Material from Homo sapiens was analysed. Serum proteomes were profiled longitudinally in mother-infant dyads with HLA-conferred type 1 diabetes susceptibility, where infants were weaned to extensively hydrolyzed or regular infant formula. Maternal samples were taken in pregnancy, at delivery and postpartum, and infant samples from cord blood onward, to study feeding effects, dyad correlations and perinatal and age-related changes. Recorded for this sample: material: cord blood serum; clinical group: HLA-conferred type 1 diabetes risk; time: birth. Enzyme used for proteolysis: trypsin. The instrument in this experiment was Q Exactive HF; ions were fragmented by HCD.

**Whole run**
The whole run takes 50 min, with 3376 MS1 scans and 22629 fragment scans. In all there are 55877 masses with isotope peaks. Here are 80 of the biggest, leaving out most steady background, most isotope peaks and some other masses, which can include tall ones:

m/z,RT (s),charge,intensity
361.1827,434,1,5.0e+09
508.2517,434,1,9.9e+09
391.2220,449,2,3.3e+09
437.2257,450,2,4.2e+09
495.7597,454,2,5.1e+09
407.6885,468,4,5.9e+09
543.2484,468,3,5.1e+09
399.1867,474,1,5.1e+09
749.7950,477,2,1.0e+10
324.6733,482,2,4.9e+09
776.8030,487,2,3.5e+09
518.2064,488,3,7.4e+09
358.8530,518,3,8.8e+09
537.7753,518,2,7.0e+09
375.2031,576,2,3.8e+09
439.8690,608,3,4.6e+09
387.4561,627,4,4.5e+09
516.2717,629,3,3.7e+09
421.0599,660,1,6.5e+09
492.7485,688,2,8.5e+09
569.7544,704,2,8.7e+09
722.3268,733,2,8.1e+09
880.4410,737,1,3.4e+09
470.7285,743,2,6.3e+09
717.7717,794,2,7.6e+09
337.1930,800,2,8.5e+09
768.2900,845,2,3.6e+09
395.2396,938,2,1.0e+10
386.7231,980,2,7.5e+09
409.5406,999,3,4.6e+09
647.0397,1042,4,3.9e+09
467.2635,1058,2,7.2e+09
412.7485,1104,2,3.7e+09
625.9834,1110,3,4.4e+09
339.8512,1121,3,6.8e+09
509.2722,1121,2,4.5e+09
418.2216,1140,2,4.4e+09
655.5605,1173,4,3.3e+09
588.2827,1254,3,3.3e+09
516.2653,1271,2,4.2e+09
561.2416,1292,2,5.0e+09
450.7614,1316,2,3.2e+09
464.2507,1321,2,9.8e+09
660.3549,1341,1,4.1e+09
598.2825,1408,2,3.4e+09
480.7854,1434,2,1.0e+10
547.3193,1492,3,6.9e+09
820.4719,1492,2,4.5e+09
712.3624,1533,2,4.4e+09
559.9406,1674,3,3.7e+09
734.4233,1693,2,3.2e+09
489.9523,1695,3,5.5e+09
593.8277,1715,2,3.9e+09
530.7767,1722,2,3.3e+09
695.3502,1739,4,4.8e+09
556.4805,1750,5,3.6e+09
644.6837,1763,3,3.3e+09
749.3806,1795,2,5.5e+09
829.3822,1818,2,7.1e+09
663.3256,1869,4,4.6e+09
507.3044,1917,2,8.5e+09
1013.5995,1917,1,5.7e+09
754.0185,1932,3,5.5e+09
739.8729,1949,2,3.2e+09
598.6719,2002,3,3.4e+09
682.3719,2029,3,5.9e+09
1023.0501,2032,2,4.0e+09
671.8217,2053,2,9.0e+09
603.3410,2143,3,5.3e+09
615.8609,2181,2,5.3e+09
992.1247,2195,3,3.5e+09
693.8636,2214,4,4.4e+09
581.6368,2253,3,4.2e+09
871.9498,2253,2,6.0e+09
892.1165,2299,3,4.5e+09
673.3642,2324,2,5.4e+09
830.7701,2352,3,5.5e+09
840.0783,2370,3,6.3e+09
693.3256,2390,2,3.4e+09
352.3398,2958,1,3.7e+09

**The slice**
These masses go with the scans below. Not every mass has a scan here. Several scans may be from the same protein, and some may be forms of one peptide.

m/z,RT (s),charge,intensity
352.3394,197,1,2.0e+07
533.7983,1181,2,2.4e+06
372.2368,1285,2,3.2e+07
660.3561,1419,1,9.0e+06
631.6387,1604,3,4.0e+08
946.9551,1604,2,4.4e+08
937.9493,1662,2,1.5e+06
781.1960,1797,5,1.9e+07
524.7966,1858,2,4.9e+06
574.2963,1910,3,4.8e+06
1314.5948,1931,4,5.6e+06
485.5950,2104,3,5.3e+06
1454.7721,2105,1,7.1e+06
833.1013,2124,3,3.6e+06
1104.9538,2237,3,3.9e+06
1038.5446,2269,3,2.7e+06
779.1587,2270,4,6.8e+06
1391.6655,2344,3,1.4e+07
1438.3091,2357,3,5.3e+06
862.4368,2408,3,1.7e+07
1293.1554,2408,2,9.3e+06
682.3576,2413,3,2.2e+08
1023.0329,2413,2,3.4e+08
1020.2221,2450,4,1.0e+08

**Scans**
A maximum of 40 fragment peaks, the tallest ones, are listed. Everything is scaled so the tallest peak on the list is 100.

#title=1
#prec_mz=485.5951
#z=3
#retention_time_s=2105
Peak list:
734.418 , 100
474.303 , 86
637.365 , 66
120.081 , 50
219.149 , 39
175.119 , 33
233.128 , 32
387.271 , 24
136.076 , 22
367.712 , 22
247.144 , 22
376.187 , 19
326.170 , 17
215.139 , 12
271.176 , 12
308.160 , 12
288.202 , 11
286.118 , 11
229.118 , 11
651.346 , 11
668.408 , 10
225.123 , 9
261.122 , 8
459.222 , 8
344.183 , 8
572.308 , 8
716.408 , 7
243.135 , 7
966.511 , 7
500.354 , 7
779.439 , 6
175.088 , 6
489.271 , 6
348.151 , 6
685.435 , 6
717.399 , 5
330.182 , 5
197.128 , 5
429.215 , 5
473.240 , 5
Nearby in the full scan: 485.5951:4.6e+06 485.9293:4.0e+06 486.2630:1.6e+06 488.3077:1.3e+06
Fragment matches: y1 = 175.119, y2 = 288.202, y3 = 387.271, y4 = 474.303, y5 = 637.365, y6 = 734.418, y6++ = 367.712, y8 = 966.511, b2 = 247.144, b3 = 376.187, b4 = 489.271, y2-NH3 = 271.176, y6-H2O = 716.408, y6-NH3 = 717.399, b5-H2O = 572.308, a2 = 219.149, internal-LT-H2O = 197.128, internal-LT = 215.139, internal-EL-H2O = 225.123, internal-VE = 229.118, internal-PY-CO = 233.128, internal-EL = 243.135, internal-PY = 261.122, internal-ELT-H2O = 326.170, internal-ELT = 344.183, imm(F) = 120.081, imm(Y) = 136.076
Leading candidate: FVELTMPYSVIR (prob. 99%)

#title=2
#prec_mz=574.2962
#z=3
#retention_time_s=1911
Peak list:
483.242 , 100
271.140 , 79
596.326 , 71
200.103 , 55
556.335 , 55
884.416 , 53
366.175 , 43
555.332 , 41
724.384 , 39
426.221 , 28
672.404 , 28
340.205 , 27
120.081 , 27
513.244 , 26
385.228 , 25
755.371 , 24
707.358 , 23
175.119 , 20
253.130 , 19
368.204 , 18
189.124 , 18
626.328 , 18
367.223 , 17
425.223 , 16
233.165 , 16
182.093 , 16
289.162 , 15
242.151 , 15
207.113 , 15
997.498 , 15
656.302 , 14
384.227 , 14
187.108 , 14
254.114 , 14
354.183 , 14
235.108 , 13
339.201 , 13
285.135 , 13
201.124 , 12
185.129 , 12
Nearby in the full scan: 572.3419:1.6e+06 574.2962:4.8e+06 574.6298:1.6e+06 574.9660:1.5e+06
Fragment matches: y1 = 175.119, y2 = 289.162, y3 = 426.221, y4 = 483.242, y5 = 596.326, y6 = 724.384, b3 = 366.175, b4 = 513.244, b5 = 626.328, b6 = 755.371, b7 = 884.416, b8 = 997.498, y6-NH3 = 707.358, y6-NH3++ = 354.183, a2 = 201.124, internal-LQ = 242.151, internal-HF = 285.135, imm(F) = 120.081
Leading candidate: DLHFLEELQLGHNR (prob. 99%)

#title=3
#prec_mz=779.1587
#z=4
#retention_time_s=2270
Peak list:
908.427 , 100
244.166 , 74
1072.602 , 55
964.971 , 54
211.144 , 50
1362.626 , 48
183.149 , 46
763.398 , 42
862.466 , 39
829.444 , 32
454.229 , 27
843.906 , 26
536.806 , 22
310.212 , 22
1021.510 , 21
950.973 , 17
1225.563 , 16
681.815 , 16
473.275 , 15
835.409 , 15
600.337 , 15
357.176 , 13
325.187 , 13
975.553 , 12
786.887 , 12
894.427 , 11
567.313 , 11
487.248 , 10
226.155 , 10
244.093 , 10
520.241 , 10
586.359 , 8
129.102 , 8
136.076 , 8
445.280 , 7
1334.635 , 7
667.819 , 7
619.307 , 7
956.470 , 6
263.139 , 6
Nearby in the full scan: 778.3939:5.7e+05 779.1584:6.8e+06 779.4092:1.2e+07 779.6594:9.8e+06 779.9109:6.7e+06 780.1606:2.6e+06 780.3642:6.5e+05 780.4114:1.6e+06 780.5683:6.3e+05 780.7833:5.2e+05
Fragment matches: y2 = 244.166, y4 = 487.248, y5 = 600.337, y6 = 763.398, y7 = 862.466, y8 = 975.553, y9 = 1072.602, y9++ = 536.806, b7 = 835.409, b10 = 1225.563, b11 = 1362.626, b11++ = 681.815, b13++ = 786.887, b14++ = 843.906, b15++ = 908.427, b16++ = 964.971, b17++ = 1021.510, y1-H2O = 129.102, y2-H2O = 226.155, a11 = 1334.635, internal-PL-CO = 183.149, internal-PL = 211.144, internal-EN = 244.093, internal-VY = 263.139, internal-PLV = 310.212, internal-PLN = 325.187, internal-LNE = 357.176, internal-PLNE = 454.229, internal-PLVY = 473.275, internal-YIQD = 520.241, internal-PLNEL = 567.313, internal-PLVYI = 586.359, imm(Y) = 136.076
Leading candidate: FRVVSMDENFHPLNELIPLVYIQDPK (prob. 99%)

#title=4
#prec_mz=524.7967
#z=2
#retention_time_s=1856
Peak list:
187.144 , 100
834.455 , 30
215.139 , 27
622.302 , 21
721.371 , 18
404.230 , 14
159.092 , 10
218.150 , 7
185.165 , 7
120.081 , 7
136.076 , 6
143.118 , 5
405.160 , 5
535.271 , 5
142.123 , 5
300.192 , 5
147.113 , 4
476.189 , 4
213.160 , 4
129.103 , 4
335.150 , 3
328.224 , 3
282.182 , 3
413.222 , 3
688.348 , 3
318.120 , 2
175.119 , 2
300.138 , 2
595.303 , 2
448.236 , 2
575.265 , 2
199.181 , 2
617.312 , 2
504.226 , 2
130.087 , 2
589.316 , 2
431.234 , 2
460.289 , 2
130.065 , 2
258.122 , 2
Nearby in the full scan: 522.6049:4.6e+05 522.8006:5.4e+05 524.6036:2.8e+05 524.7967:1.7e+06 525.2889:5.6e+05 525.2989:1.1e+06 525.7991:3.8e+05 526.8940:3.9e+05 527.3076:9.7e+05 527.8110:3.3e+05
Fragment matches: y1 = 147.113, y2 = 218.150, y3 = 404.230, y4 = 535.271, y5 = 622.302, y6 = 721.371, y7 = 834.455, b2 = 215.139, b3 = 328.224, y1-H2O = 129.103, y1-NH3 = 130.087, a2 = 187.144, internal-IV-CO = 185.165, internal-IV = 213.160, internal-WA = 258.122, internal-IVS-H2O = 282.182, internal-IVS = 300.192, internal-SMW = 405.160, internal-IVSM = 431.234, internal-VSMW = 504.226, imm(W) = 159.092
Leading candidate: TIIVSMWAK (prob. 99%)

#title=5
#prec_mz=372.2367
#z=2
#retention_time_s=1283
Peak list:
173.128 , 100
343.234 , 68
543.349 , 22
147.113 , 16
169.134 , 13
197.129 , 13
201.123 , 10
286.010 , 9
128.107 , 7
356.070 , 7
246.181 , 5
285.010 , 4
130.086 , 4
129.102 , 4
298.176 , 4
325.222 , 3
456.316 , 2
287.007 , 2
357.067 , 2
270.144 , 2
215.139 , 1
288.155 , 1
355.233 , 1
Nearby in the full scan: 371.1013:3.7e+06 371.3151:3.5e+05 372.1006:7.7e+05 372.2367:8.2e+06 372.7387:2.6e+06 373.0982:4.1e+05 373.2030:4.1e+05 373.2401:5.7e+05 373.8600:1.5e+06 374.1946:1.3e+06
Fragment matches: y1 = 147.113, y2 = 246.181, y3 = 343.234, y4 = 456.316, y5 = 543.349, b2 = 201.123, b3 = 288.155, y1-H2O = 129.102, y1-NH3 = 130.086, y3-H2O = 325.222, b3-H2O = 270.144, a2 = 173.128, internal-PV-CO = 169.134, internal-PV = 197.129, internal-SIP = 298.176
Leading candidate: SISIPVK (prob. 99%)

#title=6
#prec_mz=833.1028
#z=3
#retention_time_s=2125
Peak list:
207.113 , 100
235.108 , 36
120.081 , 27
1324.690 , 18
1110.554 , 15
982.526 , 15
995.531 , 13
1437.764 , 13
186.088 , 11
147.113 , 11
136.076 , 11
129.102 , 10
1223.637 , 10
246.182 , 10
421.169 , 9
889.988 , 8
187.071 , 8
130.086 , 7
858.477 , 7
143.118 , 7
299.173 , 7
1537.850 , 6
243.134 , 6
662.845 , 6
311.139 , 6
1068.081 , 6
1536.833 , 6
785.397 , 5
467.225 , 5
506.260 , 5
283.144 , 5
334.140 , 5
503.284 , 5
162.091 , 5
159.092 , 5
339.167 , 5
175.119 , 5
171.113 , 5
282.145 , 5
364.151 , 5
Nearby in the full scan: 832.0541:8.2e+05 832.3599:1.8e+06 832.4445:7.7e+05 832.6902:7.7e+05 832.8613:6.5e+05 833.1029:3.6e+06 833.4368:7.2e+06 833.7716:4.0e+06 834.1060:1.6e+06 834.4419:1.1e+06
Fragment matches: y1 = 147.113, y2 = 246.182, y4 = 503.284, y7 = 858.477, y8 = 995.531, y9 = 1110.554, y10 = 1223.637, y11 = 1324.690, y11++ = 662.845, y12 = 1437.764, y13 = 1536.833, y15++ = 889.988, y17++ = 982.526, b2 = 235.108, b3 = 364.151, b4 = 421.169, y1-H2O = 129.102, y1-NH3 = 130.086, a2 = 207.113, internal-GL-CO = 143.118, internal-GL = 171.113, internal-GQ = 186.088, internal-EG = 187.071, internal-LE = 243.134, internal-LGQ = 299.173, internal-FEG = 334.140, internal-TLDH = 467.225, imm(F) = 120.081, y13 isotope = 1537.850
Leading candidate: SFEGLGQLEVLTLDHNQLQEVK (prob. 99%)

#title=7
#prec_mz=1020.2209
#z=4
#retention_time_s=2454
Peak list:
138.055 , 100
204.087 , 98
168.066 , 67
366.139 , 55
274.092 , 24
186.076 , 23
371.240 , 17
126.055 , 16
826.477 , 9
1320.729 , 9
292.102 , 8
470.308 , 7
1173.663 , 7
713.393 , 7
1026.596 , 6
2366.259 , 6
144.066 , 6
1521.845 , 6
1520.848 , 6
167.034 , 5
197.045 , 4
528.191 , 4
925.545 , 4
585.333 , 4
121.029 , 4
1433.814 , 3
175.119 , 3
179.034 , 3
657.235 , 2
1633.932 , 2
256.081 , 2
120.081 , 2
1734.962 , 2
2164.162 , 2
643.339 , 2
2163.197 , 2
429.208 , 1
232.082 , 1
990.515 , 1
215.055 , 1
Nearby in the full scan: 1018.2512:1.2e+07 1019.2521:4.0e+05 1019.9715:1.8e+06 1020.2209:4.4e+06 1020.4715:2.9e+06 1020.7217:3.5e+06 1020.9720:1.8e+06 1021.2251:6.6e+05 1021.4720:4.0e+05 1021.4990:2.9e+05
Fragment matches: y1 = 175.119, y3 = 371.240, y4 = 470.308, y5 = 585.333, y6 = 713.393, y7 = 826.477, y8 = 925.545, y9 = 1026.596, y10 = 1173.663, y11 = 1320.729, y12 = 1433.814, y13 = 1520.848, y14 = 1633.932, y15 = 1734.962, b4 = 429.208, b6 = 643.339, oxonium HexNAc fragment = 138.055, oxonium HexNAc fragment = 144.066, oxonium HexNAc-2H2O = 168.066, oxonium HexNAc-H2O = 186.076, oxonium HexNAc = 204.087, oxonium NeuAc-H2O = 274.092, oxonium NeuAc = 292.102, oxonium HexHexNAc = 366.139, oxonium Hex2HexNAc = 528.191, oxonium HexHexNAcNeuAc = 657.235, Y0 = 2163.197, Y1 = 2366.259, imm(F) = 120.081, y13 isotope = 1521.845
Leading candidate: VSN(+1913.68)QTLSLFFTVLQDVPVR picked at isotope +1 (prob. 90%)

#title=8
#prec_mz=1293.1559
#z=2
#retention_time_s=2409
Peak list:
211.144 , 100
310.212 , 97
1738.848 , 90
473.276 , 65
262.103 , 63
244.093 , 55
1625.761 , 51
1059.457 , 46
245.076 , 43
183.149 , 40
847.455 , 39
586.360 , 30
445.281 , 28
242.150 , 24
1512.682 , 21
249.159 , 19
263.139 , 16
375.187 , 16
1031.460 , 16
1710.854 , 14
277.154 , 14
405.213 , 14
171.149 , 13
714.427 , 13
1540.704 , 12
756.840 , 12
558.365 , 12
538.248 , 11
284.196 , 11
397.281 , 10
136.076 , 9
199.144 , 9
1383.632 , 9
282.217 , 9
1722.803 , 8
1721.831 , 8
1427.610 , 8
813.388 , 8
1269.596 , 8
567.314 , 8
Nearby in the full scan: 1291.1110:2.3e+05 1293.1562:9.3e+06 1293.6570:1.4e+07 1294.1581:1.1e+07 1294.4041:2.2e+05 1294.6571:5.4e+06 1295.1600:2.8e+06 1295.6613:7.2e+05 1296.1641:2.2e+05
Fragment matches: y2 = 262.103, y3 = 375.187, y4 = 538.248, y7 = 847.455, b2 = 199.144, b9 = 1059.457, b11 = 1269.596, b12 = 1383.632, b13 = 1512.682, b13++ = 756.840, b14 = 1625.761, b14++ = 813.388, b15 = 1738.848, y2-H2O = 244.093, y2-NH3 = 245.076, b15-NH3 = 1721.831, a2 = 171.149, a9 = 1031.460, a15 = 1710.854, internal-PL-CO = 183.149, internal-PL = 211.144, internal-IQ = 242.150, internal-YI-CO = 249.159, internal-VY = 263.139, internal-YI = 277.154, internal-PLV = 310.212, internal-YIQ = 405.213, internal-PLVY = 473.276, internal-PLNEL = 567.314, internal-PLVYI = 586.360, imm(Y) = 136.076
Leading candidate: VVSMDENFHPLNELIPLVYIQD (prob. 90%)

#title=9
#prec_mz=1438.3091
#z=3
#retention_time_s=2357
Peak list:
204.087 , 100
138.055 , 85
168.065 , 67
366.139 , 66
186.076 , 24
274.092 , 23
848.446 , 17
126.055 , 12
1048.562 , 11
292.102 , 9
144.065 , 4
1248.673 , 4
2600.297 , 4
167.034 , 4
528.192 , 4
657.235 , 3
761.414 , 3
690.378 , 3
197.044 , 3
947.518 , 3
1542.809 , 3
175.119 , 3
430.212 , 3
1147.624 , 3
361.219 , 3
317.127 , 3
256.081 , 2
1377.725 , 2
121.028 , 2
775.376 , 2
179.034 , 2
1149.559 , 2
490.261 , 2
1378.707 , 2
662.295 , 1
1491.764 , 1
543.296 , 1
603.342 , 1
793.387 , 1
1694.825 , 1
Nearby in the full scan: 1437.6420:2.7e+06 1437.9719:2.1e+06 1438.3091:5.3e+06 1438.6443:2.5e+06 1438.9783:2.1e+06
Fragment matches: nothing assigned
Leading candidate: unassigned

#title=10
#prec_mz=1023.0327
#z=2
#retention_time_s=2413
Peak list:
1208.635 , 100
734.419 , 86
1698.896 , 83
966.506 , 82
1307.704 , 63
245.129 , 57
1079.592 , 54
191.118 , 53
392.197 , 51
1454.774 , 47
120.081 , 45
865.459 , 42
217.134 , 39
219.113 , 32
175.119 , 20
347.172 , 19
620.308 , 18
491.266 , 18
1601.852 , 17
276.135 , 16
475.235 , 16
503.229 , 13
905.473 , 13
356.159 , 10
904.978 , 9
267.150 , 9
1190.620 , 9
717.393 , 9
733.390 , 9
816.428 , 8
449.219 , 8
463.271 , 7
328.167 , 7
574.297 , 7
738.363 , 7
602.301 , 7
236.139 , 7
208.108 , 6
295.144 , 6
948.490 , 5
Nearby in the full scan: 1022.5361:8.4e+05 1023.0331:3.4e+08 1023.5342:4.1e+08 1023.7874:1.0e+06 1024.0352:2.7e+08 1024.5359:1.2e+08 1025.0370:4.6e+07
Compared with scan 1, the neutral mass is about 590.29 Da heavier. The peaks in common include that scan's y1, y6 and y8.
Fragment matches: y1 = 175.119, y6 = 734.419, y7 = 865.459, y8 = 966.506, y9 = 1079.592, y10 = 1208.635, y11 = 1307.704, y12 = 1454.774, y13 = 1601.852, y14 = 1698.896, b2 = 219.113, b3 = 347.172, b6 = 738.363, y6-NH3 = 717.393, y8-H2O = 948.490, y10-H2O = 1190.620, y15-H2O++ = 904.978, y15-NH3++ = 905.473, a2 = 191.118, internal-PF-CO = 217.134, internal-PF = 245.129, internal-FF-CO = 267.150, internal-FQ = 276.135, internal-FF = 295.144, internal-PFF = 392.197, internal-PFFV = 491.266, internal-PFFVE = 620.308, internal-PFFVEL = 733.390, imm(F) = 120.081
Leading candidate: AFQPFFVELTMPYSVIR (prob. 99%)

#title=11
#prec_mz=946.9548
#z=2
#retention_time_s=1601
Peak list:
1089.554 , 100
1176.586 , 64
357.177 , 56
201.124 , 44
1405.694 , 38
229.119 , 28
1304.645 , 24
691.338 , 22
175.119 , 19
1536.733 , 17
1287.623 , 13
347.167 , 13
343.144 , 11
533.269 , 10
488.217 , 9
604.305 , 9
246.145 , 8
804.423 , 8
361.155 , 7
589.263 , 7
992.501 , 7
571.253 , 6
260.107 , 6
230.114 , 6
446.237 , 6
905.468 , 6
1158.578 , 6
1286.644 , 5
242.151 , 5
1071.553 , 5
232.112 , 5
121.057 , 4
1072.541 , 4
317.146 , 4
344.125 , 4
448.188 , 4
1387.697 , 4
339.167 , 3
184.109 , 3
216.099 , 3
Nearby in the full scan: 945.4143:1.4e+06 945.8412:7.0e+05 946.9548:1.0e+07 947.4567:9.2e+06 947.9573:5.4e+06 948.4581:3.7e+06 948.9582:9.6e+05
Fragment matches: y1 = 175.119, y3 = 347.167, y4 = 446.237, y5 = 533.269, y6 = 604.305, y7 = 691.338, y8 = 804.423, y9 = 905.468, y10 = 992.501, y11 = 1089.554, y12 = 1176.586, y13 = 1304.645, y14 = 1405.694, y15 = 1536.733, b2 = 229.119, b3 = 357.177, b4 = 488.217, b5 = 589.263, y11-H2O = 1071.553, y12-H2O = 1158.578, y13-H2O = 1286.644, y13-NH3 = 1287.623, b3-H2O = 339.167, b5-H2O = 571.253, a2 = 201.124, internal-QS = 216.099, internal-TQ = 230.114, internal-QM-CO = 232.112, internal-IQ = 242.151, internal-QM = 260.107, internal-TQS = 317.146, internal-QMT-H2O = 343.144, internal-QMT = 361.155, internal-MTQS = 448.188
Leading candidate: DIQMTQSPSTLSASVGDR (prob. 99%)

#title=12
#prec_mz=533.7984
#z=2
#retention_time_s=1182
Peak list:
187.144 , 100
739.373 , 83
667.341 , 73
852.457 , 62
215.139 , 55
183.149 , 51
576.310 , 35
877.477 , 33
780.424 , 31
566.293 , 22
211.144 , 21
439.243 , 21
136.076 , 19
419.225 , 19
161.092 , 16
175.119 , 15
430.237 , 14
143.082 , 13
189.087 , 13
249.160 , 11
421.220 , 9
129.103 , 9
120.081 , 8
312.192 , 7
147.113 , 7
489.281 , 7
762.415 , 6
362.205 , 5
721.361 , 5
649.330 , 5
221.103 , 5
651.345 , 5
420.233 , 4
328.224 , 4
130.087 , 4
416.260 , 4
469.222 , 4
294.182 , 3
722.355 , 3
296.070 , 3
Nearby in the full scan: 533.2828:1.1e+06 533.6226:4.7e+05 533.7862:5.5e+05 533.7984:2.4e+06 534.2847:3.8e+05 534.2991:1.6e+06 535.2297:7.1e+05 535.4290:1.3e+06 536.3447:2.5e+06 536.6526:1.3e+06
Fragment matches: y1 = 147.113, y5++ = 362.205, y6 = 852.457, b2 = 215.139, y1-H2O = 129.103, y1-NH3 = 130.087, a2 = 187.144, imm(Y) = 136.076
Leading candidate: TLEKYK(+43.01)NK (prob. 15%) / TILSRYEGK (prob. 10%) / TLEK(+43.01)YKNK (prob. 5%)

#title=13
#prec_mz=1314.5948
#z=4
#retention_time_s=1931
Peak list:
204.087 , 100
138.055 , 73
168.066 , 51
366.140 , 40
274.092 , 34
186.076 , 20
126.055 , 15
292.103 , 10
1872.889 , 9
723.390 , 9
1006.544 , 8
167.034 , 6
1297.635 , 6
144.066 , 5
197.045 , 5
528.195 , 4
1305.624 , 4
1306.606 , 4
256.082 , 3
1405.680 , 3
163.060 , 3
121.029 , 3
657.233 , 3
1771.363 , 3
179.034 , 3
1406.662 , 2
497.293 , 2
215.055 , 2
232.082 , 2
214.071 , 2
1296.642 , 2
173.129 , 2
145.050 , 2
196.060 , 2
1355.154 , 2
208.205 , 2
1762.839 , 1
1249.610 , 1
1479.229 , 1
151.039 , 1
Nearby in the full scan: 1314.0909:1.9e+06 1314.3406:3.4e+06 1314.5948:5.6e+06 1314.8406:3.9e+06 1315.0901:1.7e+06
Fragment matches: y4 = 497.293, y6 = 723.390, y9 = 1006.544, y24++ = 1305.624, y25++ = 1355.154, y26++ = 1405.680, y27++ = 1479.229, a2 = 173.129, oxonium HexNAc fragment = 138.055, oxonium HexNAc fragment = 144.066, oxonium HexNAc-2H2O = 168.066, oxonium HexNAc-H2O = 186.076, oxonium HexNAc = 204.087, oxonium HexHexNAc = 366.140, oxonium Hex2HexNAc = 528.195, Y1+Fuc+++ = 1297.635, Y0++ = 1771.363, Y1++ = 1872.889
Leading candidate: SLGNVNFTVSAEALESQELC(+57.02)GTEVPSVPEHGRK plus an N-glycan near 1712 Da; its composition is open, taking the precursor as the M+2 isotope peak (prob. 90%)

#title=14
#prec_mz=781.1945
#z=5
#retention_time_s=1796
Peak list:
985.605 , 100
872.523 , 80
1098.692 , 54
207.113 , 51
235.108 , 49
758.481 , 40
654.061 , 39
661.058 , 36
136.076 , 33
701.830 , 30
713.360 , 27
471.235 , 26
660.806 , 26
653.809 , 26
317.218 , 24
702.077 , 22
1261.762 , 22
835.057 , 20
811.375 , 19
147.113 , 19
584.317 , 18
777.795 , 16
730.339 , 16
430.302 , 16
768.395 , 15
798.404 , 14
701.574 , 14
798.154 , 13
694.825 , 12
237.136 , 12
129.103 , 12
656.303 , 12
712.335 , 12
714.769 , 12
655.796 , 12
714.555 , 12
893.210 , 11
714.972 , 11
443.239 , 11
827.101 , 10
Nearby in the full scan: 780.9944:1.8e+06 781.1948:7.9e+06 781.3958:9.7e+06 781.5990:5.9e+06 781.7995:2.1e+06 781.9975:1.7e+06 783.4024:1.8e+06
Fragment matches: y1 = 147.113, y3 = 317.218, y4 = 430.302, y8 = 758.481, y9 = 872.523, y10 = 985.605, y11 = 1098.692, y12 = 1261.762, b2 = 235.108, b4 = 471.235, b5 = 584.317, b6 = 713.360, b11++ = 655.796, b12++ = 712.335, b21+++ = 811.375, b22+++ = 835.057, y1-H2O = 129.103, a2 = 207.113, a4 = 443.239, internal-VH = 237.136, imm(Y) = 136.076, b11++ isotope = 656.303
Leading candidate: SFVHLEPM(+15.99)SHELPC(+57.02)GHTQTVQAHYILNGGTLLGLK picked at isotope +1 (prob. 55%) / SFVHLEPM(+15.99)SHELPC(+57.02)GHTQTVQ(+0.98)AHYILNGGTLLGLK (prob. 15%) / SFVHLEPM(+15.99)SHELPC(+57.02)GHTQ(+0.98)TVQAHYILNGGTLLGLK (prob. 15%)

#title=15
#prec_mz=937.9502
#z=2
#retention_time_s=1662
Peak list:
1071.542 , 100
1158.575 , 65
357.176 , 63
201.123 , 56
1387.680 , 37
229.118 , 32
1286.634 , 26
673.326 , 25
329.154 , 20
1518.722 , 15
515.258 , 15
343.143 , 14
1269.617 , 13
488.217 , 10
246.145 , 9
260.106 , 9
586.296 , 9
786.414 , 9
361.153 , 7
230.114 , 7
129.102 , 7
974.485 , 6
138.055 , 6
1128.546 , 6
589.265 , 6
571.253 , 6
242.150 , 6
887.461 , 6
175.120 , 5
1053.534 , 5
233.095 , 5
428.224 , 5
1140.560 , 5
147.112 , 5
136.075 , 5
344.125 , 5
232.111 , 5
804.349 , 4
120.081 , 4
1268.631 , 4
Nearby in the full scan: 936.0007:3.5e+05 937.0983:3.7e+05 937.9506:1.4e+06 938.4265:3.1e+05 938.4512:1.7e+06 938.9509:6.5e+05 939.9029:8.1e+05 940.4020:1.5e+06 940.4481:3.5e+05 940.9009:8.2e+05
Relative to scan 11, this peptide measures about 18.01 Da lighter. The peaks in common include scan 11's b2, b3, b4, b5 and y1. Moved by the same mass: scan 11's y3 to 329.154, y4 to 428.224, y5 to 515.258, y6 to 586.296, y7 to 673.326.
Fragment matches: y1 = 175.120, y3 = 329.154, y4 = 428.224, y5 = 515.258, y6 = 586.296, y7 = 673.326, y8 = 786.414, y9 = 887.461, y10 = 974.485, y11 = 1071.542, y12 = 1158.575, y13 = 1286.634, y14 = 1387.680, y15 = 1518.722, b2 = 229.118, b3 = 357.176, b4 = 488.217, b5 = 589.265, b7 = 804.349, y11-H2O = 1053.534, y12-H2O = 1140.560, y13-H2O = 1268.631, y13-NH3 = 1269.617, b5-H2O = 571.253, a2 = 201.123, internal-TQ = 230.114, internal-QM-CO = 232.111, internal-MT = 233.095, internal-IQ = 242.150, internal-QM = 260.106, internal-QMT-H2O = 343.143, internal-QMT = 361.153
Leading candidate: DIQMTQSPSTLSASVGD(-18.01)R (prob. 85%)

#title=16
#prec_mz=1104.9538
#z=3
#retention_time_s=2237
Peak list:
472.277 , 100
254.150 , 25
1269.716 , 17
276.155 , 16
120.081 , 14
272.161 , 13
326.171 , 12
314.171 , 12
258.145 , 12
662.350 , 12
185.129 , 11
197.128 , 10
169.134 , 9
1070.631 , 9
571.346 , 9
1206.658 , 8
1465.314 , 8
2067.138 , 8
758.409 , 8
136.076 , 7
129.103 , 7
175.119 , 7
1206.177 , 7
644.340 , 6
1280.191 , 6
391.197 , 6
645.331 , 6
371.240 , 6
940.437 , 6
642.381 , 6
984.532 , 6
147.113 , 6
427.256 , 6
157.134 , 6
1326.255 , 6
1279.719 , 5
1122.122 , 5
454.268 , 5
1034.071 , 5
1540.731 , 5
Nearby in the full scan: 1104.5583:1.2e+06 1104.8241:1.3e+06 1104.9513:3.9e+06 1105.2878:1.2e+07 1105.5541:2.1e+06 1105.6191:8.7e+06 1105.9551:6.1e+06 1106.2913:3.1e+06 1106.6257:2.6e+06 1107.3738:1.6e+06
Fragment matches: y1 = 147.113, y2 = 276.155, y4 = 472.277, y5 = 571.346, y6 = 642.381, y10 = 1070.631, y23++ = 1269.716, y24++ = 1326.255, b3 = 272.161, b6 = 662.350, b20++ = 1122.122, b22++ = 1206.177, y1-H2O = 129.103, y2-H2O = 258.145, y4-H2O = 454.268, b3-H2O = 254.150, b6-H2O = 644.340, b6-NH3 = 645.331, b7-NH3 = 758.409, b18-H2O = 2067.138, b18-H2O++ = 1034.071, internal-LA-CO = 157.134, internal-VP-CO = 169.134, internal-LA = 185.129, internal-VP = 197.128, internal-LEA = 314.171, internal-PVE = 326.171, internal-LNY = 391.197, imm(F) = 120.081, imm(Y) = 136.076
Leading candidate: ATVLNYLPKC(+57.02)IRVSVQLEASPAFLAVPVEK (prob. 90%)

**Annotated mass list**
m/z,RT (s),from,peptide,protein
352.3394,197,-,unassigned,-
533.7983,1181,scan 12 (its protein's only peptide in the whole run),TLEKYK(+43.01)NK (only a guess),"SHCBP1L, if the peptide is right (rests on one peptide)"
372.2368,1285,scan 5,SISIPVK,A2M (or a close relative)
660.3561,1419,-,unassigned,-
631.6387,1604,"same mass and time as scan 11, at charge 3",DIQMTQSPSTLSASVGDR,Immunoglobulin kappa light chain (P0DOX7) (or a close relative)
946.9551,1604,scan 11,DIQMTQSPSTLSASVGDR,Immunoglobulin kappa light chain (P0DOX7) (or a close relative)
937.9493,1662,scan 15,DIQMTQSPSTLSASVGD(-18.01)R,Immunoglobulin kappa light chain (P0DOX7) (or a close relative)
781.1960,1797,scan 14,SFVHLEPM(+15.99)SHELPC(+57.02)GHTQTVQAHYILNGGTLLGLK picked at isotope +1 (modification uncertain),A2M
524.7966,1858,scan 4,TIIVSMWAK,HBZ (or a close relative)
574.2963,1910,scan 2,DLHFLEELQLGHNR,IGFALS
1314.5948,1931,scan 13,"SLGNVNFTVSAEALESQELC(+57.02)GTEVPSVPEHGRK carrying about 1712 Da of N-glycan of unsettled composition, taking the precursor as the M+2 isotope peak",A2M
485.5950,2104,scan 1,FVELTMPYSVIR,A2M (or a close relative)
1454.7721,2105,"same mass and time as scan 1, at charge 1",FVELTMPYSVIR,A2M (or a close relative)
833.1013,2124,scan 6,SFEGLGQLEVLTLDHNQLQEVK,IGFALS
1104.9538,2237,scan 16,ATVLNYLPKC(+57.02)IRVSVQLEASPAFLAVPVEK,A2M
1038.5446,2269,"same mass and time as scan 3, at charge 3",FRVVSMDENFHPLNELIPLVYIQDPK,A2M
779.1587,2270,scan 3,FRVVSMDENFHPLNELIPLVYIQDPK,A2M
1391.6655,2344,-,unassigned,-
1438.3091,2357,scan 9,unassigned,-
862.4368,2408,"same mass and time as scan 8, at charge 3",VVSMDENFHPLNELIPLVYIQD,A2M
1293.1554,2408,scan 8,VVSMDENFHPLNELIPLVYIQD,A2M
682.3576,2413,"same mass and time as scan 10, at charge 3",AFQPFFVELTMPYSVIR,A2M (or a close relative)
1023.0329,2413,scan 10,AFQPFFVELTMPYSVIR,A2M (or a close relative)
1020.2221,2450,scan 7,VSN(+1913.68)QTLSLFFTVLQDVPVR picked at isotope +1,A2M

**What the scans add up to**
- Scans 1, 3, 5, 7, 8, 10, 13, 14 and 16: 9 peptides of Alpha-2-macroglobulin (A2M, P01023). These scans cover residues 146-171, 457-491, 525-531, 788-804, 812-841, 864-896 and 1422-1440 of its 1474 residues. 3 of the peptides could also come from a close relative.
- Scans 2 and 6: 2 peptides of Insulin-like growth factor-binding protein complex acid labile subunit (IGFALS, P35858). These scans cover residues 312-325 and 333-354 of its 605 residues.